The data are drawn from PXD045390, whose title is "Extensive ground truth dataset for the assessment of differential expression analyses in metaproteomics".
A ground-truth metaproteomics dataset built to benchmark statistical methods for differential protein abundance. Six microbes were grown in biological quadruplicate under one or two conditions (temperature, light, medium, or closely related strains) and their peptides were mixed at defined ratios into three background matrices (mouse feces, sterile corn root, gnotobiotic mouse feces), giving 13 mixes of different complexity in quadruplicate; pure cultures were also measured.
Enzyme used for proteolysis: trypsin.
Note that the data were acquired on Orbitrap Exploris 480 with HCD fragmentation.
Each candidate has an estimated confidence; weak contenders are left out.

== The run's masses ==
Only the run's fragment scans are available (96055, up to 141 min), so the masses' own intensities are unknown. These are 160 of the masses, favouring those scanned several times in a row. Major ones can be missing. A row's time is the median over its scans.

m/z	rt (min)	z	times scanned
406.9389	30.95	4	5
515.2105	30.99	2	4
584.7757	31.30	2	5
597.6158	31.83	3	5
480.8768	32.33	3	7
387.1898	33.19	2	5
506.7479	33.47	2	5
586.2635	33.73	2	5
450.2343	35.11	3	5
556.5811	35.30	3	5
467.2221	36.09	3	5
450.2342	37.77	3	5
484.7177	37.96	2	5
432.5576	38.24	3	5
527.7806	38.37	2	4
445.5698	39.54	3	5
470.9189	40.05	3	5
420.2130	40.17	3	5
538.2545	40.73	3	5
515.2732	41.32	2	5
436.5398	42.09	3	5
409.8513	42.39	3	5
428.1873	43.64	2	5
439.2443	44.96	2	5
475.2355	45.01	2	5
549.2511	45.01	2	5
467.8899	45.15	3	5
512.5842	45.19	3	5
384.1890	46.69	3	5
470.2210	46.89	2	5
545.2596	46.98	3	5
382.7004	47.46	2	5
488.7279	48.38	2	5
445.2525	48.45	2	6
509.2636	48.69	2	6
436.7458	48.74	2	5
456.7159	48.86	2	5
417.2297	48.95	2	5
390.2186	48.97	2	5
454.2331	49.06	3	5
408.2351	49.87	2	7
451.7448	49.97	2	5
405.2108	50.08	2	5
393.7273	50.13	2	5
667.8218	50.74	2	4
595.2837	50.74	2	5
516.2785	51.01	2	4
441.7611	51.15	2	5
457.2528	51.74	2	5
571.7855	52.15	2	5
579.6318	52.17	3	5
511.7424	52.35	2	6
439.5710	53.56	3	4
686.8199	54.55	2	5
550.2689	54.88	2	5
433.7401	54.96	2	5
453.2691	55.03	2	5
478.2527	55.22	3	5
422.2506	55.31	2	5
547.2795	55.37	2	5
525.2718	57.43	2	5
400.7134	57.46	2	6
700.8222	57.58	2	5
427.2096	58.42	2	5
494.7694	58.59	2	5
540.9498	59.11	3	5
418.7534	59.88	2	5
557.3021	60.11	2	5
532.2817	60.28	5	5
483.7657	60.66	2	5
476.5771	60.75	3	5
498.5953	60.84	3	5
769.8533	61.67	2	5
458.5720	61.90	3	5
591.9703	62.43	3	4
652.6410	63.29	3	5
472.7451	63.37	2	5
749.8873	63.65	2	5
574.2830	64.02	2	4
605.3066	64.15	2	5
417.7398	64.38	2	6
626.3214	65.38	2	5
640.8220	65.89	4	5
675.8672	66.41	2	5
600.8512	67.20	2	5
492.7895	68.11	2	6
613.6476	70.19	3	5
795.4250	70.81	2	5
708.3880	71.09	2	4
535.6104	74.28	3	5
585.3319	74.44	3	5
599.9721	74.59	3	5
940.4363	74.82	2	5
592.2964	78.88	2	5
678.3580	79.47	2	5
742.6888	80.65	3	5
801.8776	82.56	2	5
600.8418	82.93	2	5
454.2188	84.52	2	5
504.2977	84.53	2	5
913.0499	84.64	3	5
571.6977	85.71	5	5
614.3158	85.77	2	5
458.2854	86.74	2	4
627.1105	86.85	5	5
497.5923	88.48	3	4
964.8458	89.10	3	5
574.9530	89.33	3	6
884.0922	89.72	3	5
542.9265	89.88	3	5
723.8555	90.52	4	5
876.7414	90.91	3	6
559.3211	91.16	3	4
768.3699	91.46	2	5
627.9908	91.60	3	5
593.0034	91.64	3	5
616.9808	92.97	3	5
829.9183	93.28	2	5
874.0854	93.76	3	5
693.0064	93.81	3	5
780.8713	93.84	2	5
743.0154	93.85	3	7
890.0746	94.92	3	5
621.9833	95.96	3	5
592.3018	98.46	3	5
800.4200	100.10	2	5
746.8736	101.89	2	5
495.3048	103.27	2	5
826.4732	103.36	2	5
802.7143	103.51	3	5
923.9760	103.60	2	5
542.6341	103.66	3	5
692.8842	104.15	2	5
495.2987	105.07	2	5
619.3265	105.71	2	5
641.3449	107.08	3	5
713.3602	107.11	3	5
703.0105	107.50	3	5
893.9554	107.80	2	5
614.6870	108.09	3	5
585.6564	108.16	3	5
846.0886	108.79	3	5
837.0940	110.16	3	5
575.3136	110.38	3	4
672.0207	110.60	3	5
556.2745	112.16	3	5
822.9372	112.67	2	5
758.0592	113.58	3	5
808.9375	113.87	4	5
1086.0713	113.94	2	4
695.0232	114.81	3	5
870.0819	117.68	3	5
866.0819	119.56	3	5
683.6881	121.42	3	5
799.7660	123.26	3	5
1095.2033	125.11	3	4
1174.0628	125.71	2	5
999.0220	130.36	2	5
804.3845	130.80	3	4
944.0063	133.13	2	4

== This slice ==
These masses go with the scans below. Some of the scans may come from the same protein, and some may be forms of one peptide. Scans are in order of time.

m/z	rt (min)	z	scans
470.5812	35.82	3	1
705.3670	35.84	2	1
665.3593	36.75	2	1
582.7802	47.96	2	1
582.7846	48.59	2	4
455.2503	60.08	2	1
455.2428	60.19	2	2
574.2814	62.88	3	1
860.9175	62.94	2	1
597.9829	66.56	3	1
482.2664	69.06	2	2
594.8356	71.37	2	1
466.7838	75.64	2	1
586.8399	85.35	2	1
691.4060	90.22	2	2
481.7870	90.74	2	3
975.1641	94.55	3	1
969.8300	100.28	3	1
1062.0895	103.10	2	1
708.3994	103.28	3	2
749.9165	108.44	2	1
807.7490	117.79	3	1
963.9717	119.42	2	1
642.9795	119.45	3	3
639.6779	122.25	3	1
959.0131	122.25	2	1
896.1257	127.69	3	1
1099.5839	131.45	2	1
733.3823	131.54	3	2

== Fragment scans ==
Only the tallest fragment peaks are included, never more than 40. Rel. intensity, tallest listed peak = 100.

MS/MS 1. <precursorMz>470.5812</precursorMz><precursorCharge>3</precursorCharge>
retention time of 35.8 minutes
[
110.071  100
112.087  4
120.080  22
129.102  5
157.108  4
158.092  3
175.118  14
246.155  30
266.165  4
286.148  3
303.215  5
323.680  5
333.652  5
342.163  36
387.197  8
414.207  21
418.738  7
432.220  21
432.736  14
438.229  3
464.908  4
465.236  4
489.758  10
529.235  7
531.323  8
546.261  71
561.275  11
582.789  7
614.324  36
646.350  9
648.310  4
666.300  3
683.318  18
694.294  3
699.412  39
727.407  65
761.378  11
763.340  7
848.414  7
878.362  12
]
Annotation:
m/z 175.118: y1
m/z 246.155: y2
m/z 432.220: y4
m/z 546.261: y5
m/z 683.318: y6
m/z 342.163: y6^2
m/z 387.197: b3
m/z 614.324: b6
m/z 727.407: b7
m/z 432.736: b8^2
m/z 489.758: b9^2
m/z 582.789: b11^2
m/z 157.108: y1-18
m/z 158.092: y1-17
m/z 414.207: y4-18
m/z 529.235: y5-17
m/z 333.652: y6-17^2
m/z 699.412: a7
m/z 110.071: imm H
m/z 112.087: imm R-17
Plausible peptides:
1. RTELGGLHNGEAR - near certain
Likely co-fragmented peptide: REQFSDDVEKR (3+, m/z 470.23): b2 286.148, y2 303.215, y4 531.323, b4 561.275, y5 646.350, b5 648.310, y6 761.378, b7 878.362

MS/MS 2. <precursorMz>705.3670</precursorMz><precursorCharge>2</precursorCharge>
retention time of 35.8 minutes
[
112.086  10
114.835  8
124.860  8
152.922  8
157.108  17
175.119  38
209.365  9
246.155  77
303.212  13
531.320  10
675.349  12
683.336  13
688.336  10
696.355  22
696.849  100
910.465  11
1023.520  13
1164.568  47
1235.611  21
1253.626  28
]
Annotation:
m/z 175.119: y1
m/z 246.155: y2
m/z 683.336: y6
m/z 910.465: y9
m/z 1023.520: y10
m/z 1253.626: y12
m/z 1164.568: b11
m/z 1235.611: b12
m/z 157.108: y1-18
m/z 696.355: prec-18^2
m/z 696.849: prec-17^2
m/z 112.086: imm R-17
Plausible peptides:
1. RTELGGLHNGEAR - near certain

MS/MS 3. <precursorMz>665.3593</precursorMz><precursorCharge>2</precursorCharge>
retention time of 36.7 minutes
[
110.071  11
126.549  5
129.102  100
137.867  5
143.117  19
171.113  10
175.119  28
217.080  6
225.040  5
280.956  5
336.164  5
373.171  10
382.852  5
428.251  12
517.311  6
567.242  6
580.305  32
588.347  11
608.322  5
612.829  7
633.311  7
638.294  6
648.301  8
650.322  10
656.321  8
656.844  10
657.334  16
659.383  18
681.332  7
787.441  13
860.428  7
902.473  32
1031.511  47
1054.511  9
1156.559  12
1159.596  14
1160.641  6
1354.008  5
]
Annotation:
m/z 175.119: y1
m/z 517.311: y4
m/z 588.347: y5
m/z 659.383: y6
m/z 787.441: y7
m/z 902.473: y8
m/z 1031.511: y9
m/z 1159.596: y10
m/z 580.305: y10^2
m/z 171.113: b2
m/z 428.251: b4
m/z 143.117: a2
m/z 656.844: prec-17^2
m/z 373.171: int KED
Plausible peptides:
1. AVKEDQAATLQR - near certain

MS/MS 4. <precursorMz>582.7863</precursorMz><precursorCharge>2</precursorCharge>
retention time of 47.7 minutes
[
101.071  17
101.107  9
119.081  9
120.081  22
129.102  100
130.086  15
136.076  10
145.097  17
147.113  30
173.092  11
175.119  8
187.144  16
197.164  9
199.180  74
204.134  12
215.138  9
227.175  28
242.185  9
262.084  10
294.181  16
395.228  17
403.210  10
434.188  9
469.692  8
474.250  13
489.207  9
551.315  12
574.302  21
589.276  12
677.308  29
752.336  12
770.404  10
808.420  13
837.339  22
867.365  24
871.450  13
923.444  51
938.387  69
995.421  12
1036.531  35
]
Annotation:
m/z 147.113: y1
m/z 204.134: y2
m/z 434.188: y4
m/z 677.308: y7
m/z 837.339: y8
m/z 938.387: y9
m/z 469.692: y9^2
m/z 227.175: b2
m/z 129.102: y1-18
m/z 130.086: y1-17
m/z 199.180: a2
m/z 101.107: imm K
Plausible peptides:
1. LITC[+57.0215]GSVDDGK - very likely
Likely co-fragmented peptide: KLDEQGVTFK (2+, m/z 582.82): b2 242.185, y2 294.181, y3 395.228, y5 551.315, b7 770.404, y7 808.420, b8 871.450, y8 923.444, y9 1036.531

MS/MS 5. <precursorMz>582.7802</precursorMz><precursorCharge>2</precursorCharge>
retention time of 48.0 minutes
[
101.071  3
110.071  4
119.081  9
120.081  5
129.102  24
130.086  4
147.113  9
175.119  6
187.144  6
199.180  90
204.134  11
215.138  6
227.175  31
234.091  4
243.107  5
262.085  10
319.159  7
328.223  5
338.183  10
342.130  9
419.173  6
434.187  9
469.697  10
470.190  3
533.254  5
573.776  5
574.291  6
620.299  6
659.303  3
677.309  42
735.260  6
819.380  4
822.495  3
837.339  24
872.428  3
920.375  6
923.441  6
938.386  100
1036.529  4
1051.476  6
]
The same precursor as scan 4 and at about the same time. Shared peaks include that scan's b2, y1, y2, y4, y7, y8, y9 and y9^2.
Annotation:
m/z 147.113: y1
m/z 204.134: y2
m/z 319.159: y3
m/z 434.187: y4
m/z 533.254: y5
m/z 677.309: y7
m/z 837.339: y8
m/z 419.173: y8^2
m/z 938.386: y9
m/z 469.697: y9^2
m/z 1051.476: y10
m/z 227.175: b2
m/z 328.223: b3
m/z 129.102: y1-18
m/z 130.086: y1-17
m/z 659.303: y7-18
m/z 920.375: y9-18
m/z 199.180: a2
m/z 573.776: prec-18^2
m/z 187.144: int IT-28
m/z 215.138: int IT
m/z 234.091: int TC[+57.0215]-28
m/z 262.085: int TC[+57.0215]
Plausible peptides:
1. LITC[+57.0215]GSVDDGK - near certain

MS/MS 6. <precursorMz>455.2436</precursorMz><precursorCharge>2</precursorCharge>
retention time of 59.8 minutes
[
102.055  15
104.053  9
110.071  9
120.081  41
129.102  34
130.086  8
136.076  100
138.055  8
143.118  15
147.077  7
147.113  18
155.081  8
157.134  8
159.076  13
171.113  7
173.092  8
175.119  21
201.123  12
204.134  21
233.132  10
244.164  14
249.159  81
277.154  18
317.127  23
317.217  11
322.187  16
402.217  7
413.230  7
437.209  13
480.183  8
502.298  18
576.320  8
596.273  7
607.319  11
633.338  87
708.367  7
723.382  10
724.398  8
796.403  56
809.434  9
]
Annotation:
m/z 147.113: y1
m/z 204.134: y2
m/z 317.217: y3
m/z 502.298: y5
m/z 633.338: y6
m/z 796.403: y7
m/z 277.154: b2
m/z 129.102: y1-18
m/z 130.086: y1-17
m/z 249.159: a2
m/z 143.118: int IG-28
m/z 171.113: int IG
m/z 317.127: int MNA
m/z 104.053: imm M
m/z 136.076: imm Y
Plausible peptides:
1. LYMNAIGK - very likely

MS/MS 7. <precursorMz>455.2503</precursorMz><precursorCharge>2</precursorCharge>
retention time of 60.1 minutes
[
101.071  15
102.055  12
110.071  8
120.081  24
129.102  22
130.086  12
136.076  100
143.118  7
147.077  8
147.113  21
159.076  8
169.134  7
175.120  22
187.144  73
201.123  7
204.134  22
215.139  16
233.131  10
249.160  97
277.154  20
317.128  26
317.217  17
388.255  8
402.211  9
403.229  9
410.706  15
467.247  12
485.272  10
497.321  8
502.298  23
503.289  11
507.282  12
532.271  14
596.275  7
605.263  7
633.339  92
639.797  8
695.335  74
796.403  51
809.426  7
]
The same precursor as scan 6 and at about the same time. The peaks in common include that scan's b2, y1, y2, y3, y5, y6 and y7.
Annotation:
m/z 147.113: y1
m/z 204.134: y2
m/z 317.217: y3
m/z 388.255: y4
m/z 502.298: y5
m/z 633.339: y6
m/z 796.403: y7
m/z 277.154: b2
m/z 129.102: y1-18
m/z 130.086: y1-17
m/z 485.272: y5-17
m/z 249.160: a2
m/z 317.128: int MNA
m/z 136.076: imm Y
Plausible peptides:
1. LYMNAIGK - very likely

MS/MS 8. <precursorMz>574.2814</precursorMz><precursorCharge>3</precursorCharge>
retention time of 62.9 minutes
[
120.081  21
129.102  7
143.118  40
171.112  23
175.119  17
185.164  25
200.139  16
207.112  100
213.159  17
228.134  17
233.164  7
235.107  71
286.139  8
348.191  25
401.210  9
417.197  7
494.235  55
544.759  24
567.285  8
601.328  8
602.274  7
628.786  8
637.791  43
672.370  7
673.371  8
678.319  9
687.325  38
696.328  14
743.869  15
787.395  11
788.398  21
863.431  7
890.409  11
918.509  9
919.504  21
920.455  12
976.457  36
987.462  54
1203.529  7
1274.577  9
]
Annotation:
m/z 175.119: y1
m/z 567.285: y4
m/z 696.328: y5
m/z 417.197: y6^2
m/z 890.409: y7
m/z 987.462: y8
m/z 494.235: y8^2
m/z 544.759: y9^2
m/z 1203.529: y10
m/z 602.274: y10^2
m/z 1274.577: y11
m/z 637.791: y11^2
m/z 687.325: y12^2
m/z 743.869: y13^2
m/z 235.107: b2
m/z 348.191: b3
m/z 678.319: y5-18
m/z 628.786: y11-18^2
m/z 207.112: a2
m/z 185.164: int IV-28
m/z 213.159: int IV
m/z 286.139: int VAD
m/z 120.081: imm F
Plausible peptides:
1. SFIVADTPGHEQYTR - near certain
Likely co-fragmented peptide: AVGMDASLPER (2+, m/z 573.28): b2 171.112, b3 228.134, y5 601.328, y6 672.370, y7 787.395

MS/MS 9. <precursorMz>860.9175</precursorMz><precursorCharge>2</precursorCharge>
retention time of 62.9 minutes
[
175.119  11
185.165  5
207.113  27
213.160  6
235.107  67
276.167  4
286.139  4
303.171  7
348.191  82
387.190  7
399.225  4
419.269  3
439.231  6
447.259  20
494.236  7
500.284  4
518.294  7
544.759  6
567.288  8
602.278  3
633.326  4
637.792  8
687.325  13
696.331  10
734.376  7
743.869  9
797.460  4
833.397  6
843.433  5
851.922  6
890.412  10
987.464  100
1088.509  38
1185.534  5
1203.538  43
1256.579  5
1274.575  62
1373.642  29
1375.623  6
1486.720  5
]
The same neutral mass as scan 8, in a different charge state and at about the same time. Recurring here: scan 8's y8^2, y9^2, y10, y10^2, y11, y11^2, y12^2 and y13^2.
Annotation:
m/z 175.119: y1
m/z 276.167: y2
m/z 439.231: y3
m/z 567.288: y4
m/z 696.331: y5
m/z 833.397: y6
m/z 890.412: y7
m/z 987.464: y8
m/z 494.236: y8^2
m/z 1088.509: y9
m/z 544.759: y9^2
m/z 1203.538: y10
m/z 602.278: y10^2
m/z 1274.575: y11
m/z 637.792: y11^2
m/z 1373.642: y12
m/z 687.325: y12^2
m/z 1486.720: y13
m/z 743.869: y13^2
m/z 235.107: b2
m/z 348.191: b3
m/z 447.259: b4
m/z 518.294: b5
m/z 633.326: b6
m/z 734.376: b7
m/z 1185.534: y10-18
m/z 500.284: b5-18
m/z 207.113: a2
m/z 185.165: int IV-28
m/z 213.160: int IV
m/z 286.139: int VAD
m/z 387.190: int VADT
m/z 399.225: int IVAD
Plausible peptides:
1. SFIVADTPGHEQYTR - near certain

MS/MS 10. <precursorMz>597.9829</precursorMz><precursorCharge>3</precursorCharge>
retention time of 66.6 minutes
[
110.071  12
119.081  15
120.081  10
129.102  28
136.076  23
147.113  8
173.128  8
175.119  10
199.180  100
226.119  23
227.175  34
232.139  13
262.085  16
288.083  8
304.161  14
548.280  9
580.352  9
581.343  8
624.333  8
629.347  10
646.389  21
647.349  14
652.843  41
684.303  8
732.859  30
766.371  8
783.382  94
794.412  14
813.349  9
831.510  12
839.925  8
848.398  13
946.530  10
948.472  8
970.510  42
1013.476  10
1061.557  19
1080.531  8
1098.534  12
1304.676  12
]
Against scan 4, the neutral mass is about 627.37 Da heavier. Shared peaks include that scan's b2. Shifted by that mass, divided by the ion's charge: that scan's y2 to 831.510 (y8 here), y4 to 1061.557 (y10 here), y7 to 1304.676 (y13 here), y9^2 to 783.382 (y15^2 here).
Annotation:
m/z 175.119: y1
m/z 232.139: y2
m/z 646.389: y6
m/z 831.510: y8
m/z 946.530: y9
m/z 1061.557: y10
m/z 624.333: y12^2
m/z 1304.676: y13
m/z 652.843: y13^2
m/z 732.859: y14^2
m/z 783.382: y15^2
m/z 839.925: y16^2
m/z 227.175: b2
m/z 199.180: a2
m/z 262.085: int TC[+57.0215]
m/z 288.083: int DDG
Plausible peptides:
1. LITC[+57.0215]GSVDDGKSTLIGR - near certain

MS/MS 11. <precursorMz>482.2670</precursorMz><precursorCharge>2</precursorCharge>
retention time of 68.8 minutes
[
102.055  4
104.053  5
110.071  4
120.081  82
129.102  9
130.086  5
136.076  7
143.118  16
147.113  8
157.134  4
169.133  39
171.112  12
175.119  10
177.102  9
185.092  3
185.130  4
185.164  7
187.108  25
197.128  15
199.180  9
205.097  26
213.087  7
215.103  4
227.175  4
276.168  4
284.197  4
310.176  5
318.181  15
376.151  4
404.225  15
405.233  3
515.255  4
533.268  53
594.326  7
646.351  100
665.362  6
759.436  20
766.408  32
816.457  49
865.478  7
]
Annotation:
m/z 175.119: y1
m/z 276.168: y2
m/z 404.225: y3
m/z 533.268: y4
m/z 646.351: y5
m/z 759.436: y6
m/z 816.457: y7
m/z 205.097: b2
m/z 318.181: b3
m/z 515.255: y4-18
m/z 177.102: a2
m/z 143.118: int GI-28
m/z 171.112: int GI
m/z 199.180: int IL-28
m/z 227.175: int IL
m/z 284.197: int GIL
m/z 102.055: imm E
m/z 120.081: imm F
Plausible peptides:
1. FGILEQTR - near certain

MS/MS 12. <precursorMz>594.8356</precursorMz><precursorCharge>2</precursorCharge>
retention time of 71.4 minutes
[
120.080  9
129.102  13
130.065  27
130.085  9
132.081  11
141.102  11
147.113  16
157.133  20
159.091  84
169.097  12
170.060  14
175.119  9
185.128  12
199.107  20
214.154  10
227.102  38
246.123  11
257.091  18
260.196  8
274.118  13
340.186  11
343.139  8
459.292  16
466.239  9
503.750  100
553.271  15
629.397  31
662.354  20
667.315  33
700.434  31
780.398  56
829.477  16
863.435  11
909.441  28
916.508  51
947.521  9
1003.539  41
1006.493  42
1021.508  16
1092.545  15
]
Annotation:
m/z 147.113: y1
m/z 260.196: y2
m/z 662.354: y6
m/z 947.521: y9
m/z 129.102: y1-18
m/z 130.085: y1-17
m/z 214.154: a2
Plausible peptides:
1. QITAIPM[+15.9949]SALK - very likely
Likely co-fragmented peptide: WSSEAGLAQLK (2+, m/z 595.31): b2 274.118, y4 459.292, y6 629.397, y7 700.434, y8 829.477, y9 916.508, y10 1003.539

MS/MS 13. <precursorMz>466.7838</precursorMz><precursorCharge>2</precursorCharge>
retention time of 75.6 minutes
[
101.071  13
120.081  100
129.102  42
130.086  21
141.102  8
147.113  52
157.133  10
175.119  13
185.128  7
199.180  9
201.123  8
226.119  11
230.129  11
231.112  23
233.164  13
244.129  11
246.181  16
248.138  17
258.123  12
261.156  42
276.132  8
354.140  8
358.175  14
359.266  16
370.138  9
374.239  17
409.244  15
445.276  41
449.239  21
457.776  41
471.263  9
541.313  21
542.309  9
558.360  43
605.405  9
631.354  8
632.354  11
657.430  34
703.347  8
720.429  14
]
Annotation:
m/z 147.113: y1
m/z 261.156: y2
m/z 374.239: y3
m/z 445.276: y4
m/z 558.360: y5
m/z 657.430: y6
m/z 276.132: b2
m/z 129.102: y1-18
m/z 130.086: y1-17
m/z 244.129: y2-17
m/z 258.123: b2-18
m/z 358.175: b3-17
m/z 471.263: b4-17
m/z 541.313: b5-18
m/z 101.071: a1
m/z 248.138: a2
m/z 457.776: prec-18^2
m/z 157.133: int LA-28
m/z 185.128: int LA
m/z 120.081: imm F
Plausible peptides:
1. QFVLAINK - near certain

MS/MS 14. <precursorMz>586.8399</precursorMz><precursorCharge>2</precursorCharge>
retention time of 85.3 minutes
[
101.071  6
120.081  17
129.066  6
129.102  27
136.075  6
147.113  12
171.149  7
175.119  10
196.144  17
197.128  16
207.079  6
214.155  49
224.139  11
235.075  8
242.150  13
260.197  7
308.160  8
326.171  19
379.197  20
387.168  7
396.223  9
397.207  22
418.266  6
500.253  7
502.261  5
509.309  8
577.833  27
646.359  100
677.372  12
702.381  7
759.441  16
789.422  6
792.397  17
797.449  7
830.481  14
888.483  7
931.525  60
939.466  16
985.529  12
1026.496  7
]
Compared with scan 12, this peptide measures about 15.99 Da lighter. Shared peaks include that scan's y1 and y2. Moved by the same mass: scan 12's y6 to 646.359, y9 to 931.525.
Annotation:
m/z 147.113: y1
m/z 260.197: y2
m/z 418.266: y4
m/z 646.359: y6
m/z 759.441: y7
m/z 830.481: y8
m/z 931.525: y9
m/z 242.150: b2
m/z 129.102: y1-18
m/z 224.139: b2-18
m/z 326.171: b3-17
m/z 396.223: b4-18
m/z 397.207: b4-17
m/z 509.309: b5-18
m/z 101.071: a1
m/z 214.155: a2
m/z 577.833: prec-18^2
m/z 387.168: int PMSA
m/z 500.253: int PMSAL
Plausible peptides:
1. QITAIPMSALK - near certain

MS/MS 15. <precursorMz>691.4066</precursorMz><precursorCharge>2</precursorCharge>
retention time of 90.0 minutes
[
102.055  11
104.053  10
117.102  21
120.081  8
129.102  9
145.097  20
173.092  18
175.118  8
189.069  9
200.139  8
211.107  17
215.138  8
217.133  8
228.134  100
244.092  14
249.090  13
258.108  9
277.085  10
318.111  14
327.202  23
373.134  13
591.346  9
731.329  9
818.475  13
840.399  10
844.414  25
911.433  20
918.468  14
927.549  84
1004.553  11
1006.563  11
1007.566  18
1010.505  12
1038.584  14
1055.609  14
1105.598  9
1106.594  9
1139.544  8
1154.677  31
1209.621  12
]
Annotation:
m/z 927.549: y8
m/z 1055.609: y9
m/z 1154.677: y10
m/z 228.134: b2
m/z 327.202: b3
m/z 129.102: y1-18
m/z 1038.584: y9-17
m/z 211.107: b2-17
m/z 200.139: a2
m/z 102.055: imm E
Plausible peptides:
1. VQVQPLSQLELK - very likely
Likely co-fragmented peptide: NEEVADFAAGFGR (2+, m/z 691.82): y1 175.118, b2 244.092, b3 373.134, y8 840.399, y9 911.433, y10 1010.505, y11 1139.544

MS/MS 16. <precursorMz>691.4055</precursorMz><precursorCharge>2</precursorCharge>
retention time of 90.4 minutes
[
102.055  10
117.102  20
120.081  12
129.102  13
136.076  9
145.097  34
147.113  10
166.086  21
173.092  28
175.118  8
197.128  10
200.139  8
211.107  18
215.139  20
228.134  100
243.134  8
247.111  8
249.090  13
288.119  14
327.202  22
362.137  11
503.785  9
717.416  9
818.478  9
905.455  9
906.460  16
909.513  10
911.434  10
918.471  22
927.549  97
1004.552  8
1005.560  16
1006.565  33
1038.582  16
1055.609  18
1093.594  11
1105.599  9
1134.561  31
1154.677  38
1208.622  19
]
Same precursor as scan 15 and at about the same time. The peaks in common include that scan's b2, b3, y8, y9 and y10.
Annotation:
m/z 147.113: y1
m/z 717.416: y6
m/z 927.549: y8
m/z 1055.609: y9
m/z 1154.677: y10
m/z 228.134: b2
m/z 327.202: b3
m/z 129.102: y1-18
m/z 1038.582: y9-17
m/z 211.107: b2-17
m/z 200.139: a2
m/z 215.139: int LE-28
m/z 243.134: int LE
m/z 102.055: imm E
Plausible peptides:
1. VQVQPLSQLELK - very likely

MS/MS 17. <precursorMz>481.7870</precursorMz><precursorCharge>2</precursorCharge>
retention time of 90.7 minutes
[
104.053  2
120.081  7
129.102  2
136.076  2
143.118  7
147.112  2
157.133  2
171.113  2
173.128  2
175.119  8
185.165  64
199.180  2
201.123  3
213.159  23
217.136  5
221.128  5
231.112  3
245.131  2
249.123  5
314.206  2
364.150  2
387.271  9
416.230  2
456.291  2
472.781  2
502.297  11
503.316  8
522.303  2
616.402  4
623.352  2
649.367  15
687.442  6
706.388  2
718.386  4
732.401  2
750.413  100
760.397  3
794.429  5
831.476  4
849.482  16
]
Annotation:
m/z 175.119: y1
m/z 387.271: y3
m/z 502.297: y4
m/z 649.367: y5
m/z 750.413: y6
m/z 849.482: y7
m/z 213.159: b2
m/z 314.206: b3
m/z 732.401: y6-18
m/z 831.476: y7-18
m/z 185.165: a2
m/z 472.781: prec-18^2
m/z 173.128: int VT-28
m/z 201.123: int VT
m/z 221.128: int TF-28
m/z 231.112: int TF-18
m/z 249.123: int TF
m/z 364.150: int TFD
m/z 120.081: imm F
Plausible peptides:
1. IVTFDLVR - near certain

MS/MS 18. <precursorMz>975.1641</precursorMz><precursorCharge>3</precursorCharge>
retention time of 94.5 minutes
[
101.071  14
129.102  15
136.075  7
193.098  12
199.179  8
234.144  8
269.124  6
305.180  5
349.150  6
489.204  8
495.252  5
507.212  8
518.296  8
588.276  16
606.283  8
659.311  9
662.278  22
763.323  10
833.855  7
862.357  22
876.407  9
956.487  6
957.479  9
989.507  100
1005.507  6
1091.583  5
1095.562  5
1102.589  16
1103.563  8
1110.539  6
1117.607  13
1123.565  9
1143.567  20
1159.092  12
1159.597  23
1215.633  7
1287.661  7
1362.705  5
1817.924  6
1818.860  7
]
Annotation:
m/z 234.144: y2
m/z 518.296: y5
m/z 989.507: y10
m/z 495.252: y10^2
m/z 1102.589: y11
m/z 1362.705: y13
m/z 1817.924: y18
m/z 1123.565: y23^2
m/z 1159.092: y24^2
m/z 1287.661: y27^2
m/z 349.150: b3
m/z 507.212: b5
m/z 606.283: b6
m/z 129.102: y1-18
m/z 489.204: b5-18
m/z 588.276: b6-18
m/z 659.311: b7-18
m/z 193.098: a2
m/z 101.071: imm Q
m/z 136.075: imm Y
m/z 1159.597: y24^2 M+1
Plausible peptides:
1. GYQGTVAGGSVKPGDSVM[+15.9949]ILPSGMVANVSK as its M+1 isotope - very likely

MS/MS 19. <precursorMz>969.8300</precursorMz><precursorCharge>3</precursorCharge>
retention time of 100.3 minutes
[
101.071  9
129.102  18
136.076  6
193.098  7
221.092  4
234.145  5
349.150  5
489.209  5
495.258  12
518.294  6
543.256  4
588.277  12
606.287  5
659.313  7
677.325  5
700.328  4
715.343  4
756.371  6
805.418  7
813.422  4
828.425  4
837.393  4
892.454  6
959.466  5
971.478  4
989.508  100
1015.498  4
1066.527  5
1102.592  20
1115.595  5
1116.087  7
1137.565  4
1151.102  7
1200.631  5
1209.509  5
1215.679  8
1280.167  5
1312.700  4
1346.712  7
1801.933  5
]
Annotation:
m/z 234.145: y2
m/z 518.294: y5
m/z 805.418: y8
m/z 892.454: y9
m/z 989.508: y10
m/z 495.258: y10^2
m/z 1102.592: y11
m/z 1215.679: y12
m/z 1346.712: y13
m/z 1801.933: y18
m/z 1115.595: y23^2
m/z 1151.102: y24^2
m/z 1200.631: y25^2
m/z 221.092: b2
m/z 349.150: b3
m/z 606.287: b6
m/z 677.325: b7
m/z 129.102: y1-18
m/z 489.209: b5-18
m/z 588.277: b6-18
m/z 659.313: b7-18
m/z 959.466: b11-18
m/z 837.393: b18-18^2
m/z 193.098: a2
m/z 543.256: int PSGMVA
m/z 101.071: imm Q
m/z 136.076: imm Y
m/z 1116.087: y23^2 M+1
Plausible peptides:
1. GYQGTVAGGSVKPGDSVMILPSGMVANVSK as its M+1 isotope - very likely

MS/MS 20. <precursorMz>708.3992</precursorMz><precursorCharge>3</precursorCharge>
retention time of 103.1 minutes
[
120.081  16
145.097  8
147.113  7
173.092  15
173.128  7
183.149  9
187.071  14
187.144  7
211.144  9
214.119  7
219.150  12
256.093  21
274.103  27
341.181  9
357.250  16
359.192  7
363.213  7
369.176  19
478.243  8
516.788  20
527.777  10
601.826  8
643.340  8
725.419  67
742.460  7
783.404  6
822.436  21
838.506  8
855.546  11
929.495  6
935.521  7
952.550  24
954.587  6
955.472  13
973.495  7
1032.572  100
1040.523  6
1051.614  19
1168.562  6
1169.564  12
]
Annotation:
m/z 147.113: y1
m/z 357.250: y3
m/z 725.419: y7
m/z 363.213: y7^2
m/z 838.506: y8
m/z 952.550: y9
m/z 1051.614: y10
m/z 173.092: b2
m/z 643.340: b7
m/z 973.495: b11
m/z 935.521: y9-17
m/z 783.404: b9-18
m/z 145.097: a2
m/z 359.192: int TAVS
m/z 369.176: int PAAE
Plausible peptides:
1. TAAQTAVSAATVVNLPAAEPLK - very likely

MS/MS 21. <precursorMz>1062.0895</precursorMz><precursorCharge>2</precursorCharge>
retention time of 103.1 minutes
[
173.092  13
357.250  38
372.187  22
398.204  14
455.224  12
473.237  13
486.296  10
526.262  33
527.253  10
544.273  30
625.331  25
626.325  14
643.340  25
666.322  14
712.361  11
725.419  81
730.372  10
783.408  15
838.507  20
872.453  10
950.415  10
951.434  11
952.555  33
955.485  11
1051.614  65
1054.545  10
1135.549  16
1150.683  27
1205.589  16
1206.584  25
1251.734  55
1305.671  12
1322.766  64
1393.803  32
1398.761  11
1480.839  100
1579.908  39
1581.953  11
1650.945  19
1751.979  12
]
Same neutral mass as scan 20, at another charge and at about the same time. Shared peaks include that scan's b2, b7, y3, y7, y8, y9 and y10.
Annotation:
m/z 357.250: y3
m/z 486.296: y4
m/z 725.419: y7
m/z 838.507: y8
m/z 952.555: y9
m/z 1051.614: y10
m/z 1150.683: y11
m/z 1251.734: y12
m/z 1322.766: y13
m/z 1393.803: y14
m/z 1480.839: y15
m/z 1579.908: y16
m/z 1650.945: y17
m/z 1751.979: y18
m/z 173.092: b2
m/z 372.187: b4
m/z 473.237: b5
m/z 544.273: b6
m/z 643.340: b7
m/z 730.372: b8
m/z 872.453: b10
m/z 1398.761: b15
m/z 455.224: b5-18
m/z 526.262: b6-18
m/z 527.253: b6-17
m/z 625.331: b7-18
m/z 712.361: b8-18
m/z 783.408: b9-18
m/z 955.485: b11-18
m/z 1054.545: b12-18
Plausible peptides:
1. TAAQTAVSAATVVNLPAAEPLK - near certain

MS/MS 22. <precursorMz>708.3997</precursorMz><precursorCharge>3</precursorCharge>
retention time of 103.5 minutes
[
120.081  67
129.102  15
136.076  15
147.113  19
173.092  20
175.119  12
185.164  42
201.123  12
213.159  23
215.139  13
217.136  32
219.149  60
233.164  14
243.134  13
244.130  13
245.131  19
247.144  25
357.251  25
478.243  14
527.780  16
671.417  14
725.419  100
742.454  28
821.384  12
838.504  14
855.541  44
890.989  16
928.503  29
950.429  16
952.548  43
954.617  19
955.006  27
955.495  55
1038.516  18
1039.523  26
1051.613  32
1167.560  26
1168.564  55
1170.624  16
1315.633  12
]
Same precursor as scan 20 and at about the same time. Shared peaks include scan 20's b2, y1, y3, y7, y8, y9 and y10.
Annotation:
m/z 147.113: y1
m/z 357.251: y3
m/z 725.419: y7
m/z 838.504: y8
m/z 952.548: y9
m/z 1051.613: y10
m/z 173.092: b2
m/z 244.130: b3
m/z 129.102: y1-18
Plausible peptides:
1. TAAQTAVSAATVVNLPAAEPLK - very likely

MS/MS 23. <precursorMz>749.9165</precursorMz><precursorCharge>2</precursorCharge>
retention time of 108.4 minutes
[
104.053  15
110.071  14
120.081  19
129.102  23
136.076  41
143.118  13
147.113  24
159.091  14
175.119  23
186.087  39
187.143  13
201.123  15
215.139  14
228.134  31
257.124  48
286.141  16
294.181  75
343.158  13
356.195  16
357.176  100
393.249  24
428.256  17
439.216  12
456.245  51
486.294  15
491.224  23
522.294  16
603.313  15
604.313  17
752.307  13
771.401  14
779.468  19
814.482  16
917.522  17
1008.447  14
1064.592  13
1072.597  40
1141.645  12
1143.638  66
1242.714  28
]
Annotation:
m/z 175.119: y1
m/z 1072.597: y10
m/z 1143.638: y11
m/z 1242.714: y12
m/z 186.087: b2
m/z 257.124: b3
m/z 356.195: b4
m/z 228.134: int VAG
m/z 357.176: int GDAI
Plausible peptides:
1. NAAVAGDAITLVLDR - very likely

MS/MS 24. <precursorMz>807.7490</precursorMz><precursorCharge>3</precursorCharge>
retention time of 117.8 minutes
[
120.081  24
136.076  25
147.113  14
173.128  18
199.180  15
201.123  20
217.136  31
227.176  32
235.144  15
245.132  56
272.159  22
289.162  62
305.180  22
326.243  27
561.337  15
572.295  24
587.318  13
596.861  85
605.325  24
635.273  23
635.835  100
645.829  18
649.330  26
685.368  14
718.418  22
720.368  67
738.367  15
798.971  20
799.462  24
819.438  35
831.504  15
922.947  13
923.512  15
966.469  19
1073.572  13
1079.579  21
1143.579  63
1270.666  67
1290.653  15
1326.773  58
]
Annotation:
m/z 147.113: y1
m/z 305.180: y3
m/z 649.330: y7
m/z 720.368: y8
m/z 819.438: y9
m/z 738.367: y15^2
m/z 201.123: b2
m/z 605.325: b6
m/z 718.418: b7
m/z 831.504: b8
m/z 587.318: b6-18
m/z 173.128: a2
m/z 272.159: int TVA
m/z 120.081: imm F
Plausible peptides:
1. LSGSFILIDPETNNTVAGGMVTGK - very likely

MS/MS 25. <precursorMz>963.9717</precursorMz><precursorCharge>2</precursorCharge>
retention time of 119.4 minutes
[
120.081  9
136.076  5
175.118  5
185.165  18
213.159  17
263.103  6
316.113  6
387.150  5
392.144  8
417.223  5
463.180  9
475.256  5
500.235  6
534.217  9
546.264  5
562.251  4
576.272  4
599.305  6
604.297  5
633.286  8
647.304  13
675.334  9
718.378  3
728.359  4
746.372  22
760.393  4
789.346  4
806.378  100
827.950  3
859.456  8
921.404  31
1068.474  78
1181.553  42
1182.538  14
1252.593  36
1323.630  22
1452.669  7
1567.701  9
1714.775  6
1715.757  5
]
Annotation:
m/z 175.118: y1
m/z 417.223: y3
m/z 546.264: y4
m/z 806.378: y6
m/z 921.404: y7
m/z 1068.474: y8
m/z 1181.553: y9
m/z 1252.593: y10
m/z 1323.630: y11
m/z 1452.669: y12
m/z 1567.701: y13
m/z 1714.775: y14
m/z 213.159: b2
m/z 475.256: b4
m/z 604.297: b5
m/z 675.334: b6
m/z 746.372: b7
m/z 859.456: b8
m/z 789.346: y6-17
m/z 728.359: b7-18
m/z 185.165: a2
m/z 718.378: a7
m/z 263.103: int FD
m/z 316.113: int DEA
m/z 387.150: int DEAA
m/z 392.144: int FDE
m/z 463.180: int FDEA
m/z 120.081: imm F
m/z 136.076: imm Y
Plausible peptides:
1. LVFDEAAIFDPYEQNR - very likely

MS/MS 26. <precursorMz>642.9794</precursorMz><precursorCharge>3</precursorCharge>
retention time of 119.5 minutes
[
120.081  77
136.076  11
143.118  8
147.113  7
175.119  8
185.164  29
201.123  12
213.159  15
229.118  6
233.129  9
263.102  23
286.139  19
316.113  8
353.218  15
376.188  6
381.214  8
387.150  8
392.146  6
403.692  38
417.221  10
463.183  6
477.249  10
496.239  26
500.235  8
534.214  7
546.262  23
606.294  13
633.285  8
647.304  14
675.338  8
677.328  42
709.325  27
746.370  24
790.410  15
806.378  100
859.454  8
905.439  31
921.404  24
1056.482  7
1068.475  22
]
Same neutral mass as scan 25, in a different charge state and at about the same time. Shared peaks include that scan's b7, b8, y1, y3, y4, y6, y7 and y8.
Annotation:
m/z 175.119: y1
m/z 417.221: y3
m/z 546.262: y4
m/z 709.325: y5
m/z 806.378: y6
m/z 403.692: y6^2
m/z 921.404: y7
m/z 1068.475: y8
m/z 213.159: b2
m/z 675.338: b6
m/z 746.370: b7
m/z 859.454: b8
m/z 185.164: a2
m/z 263.102: int FD
m/z 316.113: int DEA
m/z 376.188: int IFD
m/z 387.150: int DEAA
m/z 392.146: int FDE
m/z 463.183: int FDEA
m/z 120.081: imm F
m/z 136.076: imm Y
Plausible peptides:
1. LVFDEAAIFDPYEQNR - near certain

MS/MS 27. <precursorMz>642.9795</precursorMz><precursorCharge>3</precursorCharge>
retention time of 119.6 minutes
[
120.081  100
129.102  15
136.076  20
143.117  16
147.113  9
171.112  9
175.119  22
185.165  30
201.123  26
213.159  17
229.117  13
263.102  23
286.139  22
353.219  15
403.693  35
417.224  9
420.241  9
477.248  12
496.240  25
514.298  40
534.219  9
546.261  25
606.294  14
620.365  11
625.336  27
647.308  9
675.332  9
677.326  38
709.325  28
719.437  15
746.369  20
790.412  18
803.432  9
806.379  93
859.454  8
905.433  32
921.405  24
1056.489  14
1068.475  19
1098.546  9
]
Same precursor as scan 26 and at about the same time. Shared peaks include that scan's y1, y3, y4, y5, y6, y6^2, y7 and y8.
Annotation:
m/z 175.119: y1
m/z 417.224: y3
m/z 546.261: y4
m/z 709.325: y5
m/z 806.379: y6
m/z 403.693: y6^2
m/z 921.405: y7
m/z 1068.475: y8
m/z 213.159: b2
m/z 675.332: b6
m/z 746.369: b7
m/z 859.454: b8
m/z 185.165: a2
m/z 263.102: int FD
m/z 120.081: imm F
m/z 136.076: imm Y
Plausible peptides:
1. LVFDEAAIFDPYEQNR - near certain

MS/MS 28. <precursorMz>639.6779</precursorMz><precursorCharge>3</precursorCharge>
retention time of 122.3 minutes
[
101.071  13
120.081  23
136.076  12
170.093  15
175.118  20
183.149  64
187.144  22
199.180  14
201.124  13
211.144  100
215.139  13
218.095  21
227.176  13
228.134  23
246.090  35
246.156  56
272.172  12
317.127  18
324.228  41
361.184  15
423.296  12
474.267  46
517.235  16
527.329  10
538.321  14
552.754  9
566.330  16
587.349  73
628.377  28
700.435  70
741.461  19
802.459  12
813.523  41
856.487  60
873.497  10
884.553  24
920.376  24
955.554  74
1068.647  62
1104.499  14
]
Annotation:
m/z 175.118: y1
m/z 246.156: y2
m/z 361.184: y3
m/z 474.267: y4
m/z 587.349: y5
m/z 700.435: y6
m/z 813.523: y7
m/z 884.553: y8
m/z 246.090: b2
m/z 317.127: b3
m/z 920.376: b10
m/z 1104.499: b12
m/z 218.095: a2
Plausible peptides:
1. NMATGASTADLAILLIDAR - near certain

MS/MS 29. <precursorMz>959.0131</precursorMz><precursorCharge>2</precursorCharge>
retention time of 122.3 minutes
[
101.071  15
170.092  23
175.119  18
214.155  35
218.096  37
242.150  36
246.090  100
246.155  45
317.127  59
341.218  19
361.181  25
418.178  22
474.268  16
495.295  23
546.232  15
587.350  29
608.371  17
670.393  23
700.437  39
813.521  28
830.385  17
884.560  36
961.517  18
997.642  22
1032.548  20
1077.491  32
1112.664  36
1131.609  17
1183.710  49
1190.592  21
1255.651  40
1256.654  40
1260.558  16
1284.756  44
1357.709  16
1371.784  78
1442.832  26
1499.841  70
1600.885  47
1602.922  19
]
The same neutral mass as scan 28, in a different charge state and at about the same time. Recurring here: that scan's y1, y2, y3, y4, y5, y6, y7 and y8.
Annotation:
m/z 175.119: y1
m/z 246.155: y2
m/z 361.181: y3
m/z 474.268: y4
m/z 587.350: y5
m/z 700.437: y6
m/z 813.521: y7
m/z 884.560: y8
m/z 997.642: y9
m/z 1112.664: y10
m/z 1183.710: y11
m/z 1284.756: y12
m/z 1371.784: y13
m/z 1442.832: y14
m/z 1499.841: y15
m/z 1600.885: y16
m/z 246.090: b2
m/z 317.127: b3
m/z 418.178: b4
m/z 546.232: b6
m/z 218.096: a2
Plausible peptides:
1. NMATGASTADLAILLIDAR - near certain

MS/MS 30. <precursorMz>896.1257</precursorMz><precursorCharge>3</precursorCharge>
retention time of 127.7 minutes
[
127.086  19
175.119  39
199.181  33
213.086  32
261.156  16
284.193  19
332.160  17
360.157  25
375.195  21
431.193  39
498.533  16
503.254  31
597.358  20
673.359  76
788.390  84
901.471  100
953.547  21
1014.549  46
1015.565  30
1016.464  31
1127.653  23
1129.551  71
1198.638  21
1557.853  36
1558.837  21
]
Annotation:
m/z 175.119: y1
m/z 375.195: y3
m/z 503.254: y4
m/z 673.359: y6
m/z 788.390: y7
m/z 901.471: y8
m/z 1014.549: y9
m/z 1127.653: y10
m/z 1557.853: y14
m/z 1016.464: b10
m/z 1129.551: b11
m/z 213.086: int PD
m/z 360.157: int PDF
m/z 431.193: int PDFA
Plausible peptides:
1. DSTGKQNDLGLPDFALLLDGLQAER - very likely

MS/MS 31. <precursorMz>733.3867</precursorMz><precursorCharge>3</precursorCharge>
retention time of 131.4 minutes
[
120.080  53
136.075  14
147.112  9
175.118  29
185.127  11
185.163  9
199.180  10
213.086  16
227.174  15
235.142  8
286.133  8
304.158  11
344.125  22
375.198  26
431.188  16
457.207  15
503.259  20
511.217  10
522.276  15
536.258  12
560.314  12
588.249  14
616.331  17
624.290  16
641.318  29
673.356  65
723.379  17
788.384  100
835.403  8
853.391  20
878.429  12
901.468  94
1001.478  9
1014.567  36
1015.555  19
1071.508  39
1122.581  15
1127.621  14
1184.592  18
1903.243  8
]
Against scan 30, the neutral mass is about 488.22 Da lighter. Shared peaks include scan 30's y1, y3, y4, y6, y7, y8 and y9. Shifted by that mass: scan 30's b11 to 641.318 (b6 here).
Annotation:
m/z 175.118: y1
m/z 304.158: y2
m/z 375.198: y3
m/z 503.259: y4
m/z 616.331: y5
m/z 673.356: y6
m/z 788.384: y7
m/z 901.468: y8
m/z 1014.567: y9
m/z 1127.621: y10
m/z 641.318: b6
m/z 853.391: b8
m/z 1071.508: b10
m/z 1184.592: b11
m/z 511.217: b5-17
m/z 624.290: b6-17
m/z 835.403: b8-18
m/z 185.127: int AL
m/z 199.180: int LL-28
m/z 213.086: int PD
m/z 227.174: int LL
m/z 431.188: int PDFA
m/z 120.080: imm F
Plausible peptides:
1. QNDLGLPDFALLLDGLQAER - near certain

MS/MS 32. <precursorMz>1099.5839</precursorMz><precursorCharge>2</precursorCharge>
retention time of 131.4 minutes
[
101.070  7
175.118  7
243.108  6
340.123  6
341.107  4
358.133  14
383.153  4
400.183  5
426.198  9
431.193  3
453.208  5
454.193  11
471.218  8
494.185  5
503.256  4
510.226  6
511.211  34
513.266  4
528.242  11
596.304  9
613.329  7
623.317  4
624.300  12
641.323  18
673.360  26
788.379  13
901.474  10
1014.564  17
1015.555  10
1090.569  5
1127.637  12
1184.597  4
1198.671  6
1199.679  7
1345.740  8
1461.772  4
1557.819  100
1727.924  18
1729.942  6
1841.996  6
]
Same neutral mass as scan 31, at another charge and at about the same time. Recurring here: that scan's b6, b11, y1, y4, y6, y7, y8 and y10.
Annotation:
m/z 175.118: y1
m/z 503.256: y4
m/z 673.360: y6
m/z 788.379: y7
m/z 901.474: y8
m/z 1127.637: y10
m/z 1198.671: y11
m/z 1345.740: y12
m/z 1557.819: y14
m/z 1727.924: y16
m/z 243.108: b2
m/z 358.133: b3
m/z 471.218: b4
m/z 528.242: b5
m/z 641.323: b6
m/z 1184.597: b11
m/z 340.123: b3-18
m/z 341.107: b3-17
m/z 453.208: b4-18
m/z 454.193: b4-17
m/z 510.226: b5-18
m/z 511.211: b5-17
m/z 623.317: b6-18
m/z 624.300: b6-17
m/z 101.070: a1
m/z 613.329: a6
m/z 1090.569: prec-18^2
m/z 400.183: int NDLG
m/z 431.193: int PDFA
m/z 1199.679: y11 M+1
Plausible peptides:
1. QNDLGLPDFALLLDGLQAER - very likely

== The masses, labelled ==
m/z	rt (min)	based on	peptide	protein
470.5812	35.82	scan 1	RTELGGLHNGEAR	cysN
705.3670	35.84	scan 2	RTELGGLHNGEAR	cysN
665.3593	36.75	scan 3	AVKEDQAATLQR	cysN
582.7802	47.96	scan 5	LITC[+57.0215]GSVDDGK	cysN
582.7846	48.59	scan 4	LITC[+57.0215]GSVDDGK	cysN
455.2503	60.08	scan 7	LYMNAIGK	cysN
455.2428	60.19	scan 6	LYMNAIGK	cysN
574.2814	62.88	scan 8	SFIVADTPGHEQYTR	cysN
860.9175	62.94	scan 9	SFIVADTPGHEQYTR	cysN
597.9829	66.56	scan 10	LITC[+57.0215]GSVDDGKSTLIGR	cysN
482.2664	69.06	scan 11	FGILEQTR	cysN
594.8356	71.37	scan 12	QITAIPM[+15.9949]SALK	cysN
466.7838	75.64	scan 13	QFVLAINK	cysN
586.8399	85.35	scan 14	QITAIPMSALK	cysN
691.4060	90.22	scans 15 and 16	VQVQPLSQLELK	cysN
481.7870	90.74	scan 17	IVTFDLVR	cysN
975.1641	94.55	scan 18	GYQGTVAGGSVKPGDSVM[+15.9949]ILPSGMVANVSK as its M+1 isotope	cysN
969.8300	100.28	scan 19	GYQGTVAGGSVKPGDSVMILPSGMVANVSK as its M+1 isotope	cysN
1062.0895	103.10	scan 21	TAAQTAVSAATVVNLPAAEPLK	cysN
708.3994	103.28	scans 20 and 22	TAAQTAVSAATVVNLPAAEPLK	cysN
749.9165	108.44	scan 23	NAAVAGDAITLVLDR	cysN
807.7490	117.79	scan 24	LSGSFILIDPETNNTVAGGMVTGK	cysN
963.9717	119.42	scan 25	LVFDEAAIFDPYEQNR	cysN
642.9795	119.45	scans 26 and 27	LVFDEAAIFDPYEQNR	cysN
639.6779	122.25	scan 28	NMATGASTADLAILLIDAR	cysN
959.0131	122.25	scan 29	NMATGASTADLAILLIDAR	cysN
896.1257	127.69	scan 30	DSTGKQNDLGLPDFALLLDGLQAER	cysN
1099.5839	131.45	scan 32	QNDLGLPDFALLLDGLQAER	cysN
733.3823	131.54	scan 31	QNDLGLPDFALLLDGLQAER	cysN

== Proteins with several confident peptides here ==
- Scans 1, 2, 3, 4, 5, 6, 7, 8, 9, 10, 11, 12, 13, 14, 15, 16, 17, 18, 19, 20, 21, 22, 23, 24, 25, 26, 27, 28, 29, 30, 31 and 32: 19 peptides of Sulfate adenylyltransferase subunit 1 (cysN, Q1MJV4, Rhizobium johnstonii). These scans cover residues 2-23, 33-49, 56-92, 111-152, 165-172, 201-211, 264-316, 368-379, 389-396 and 399-451 of its 498 residues.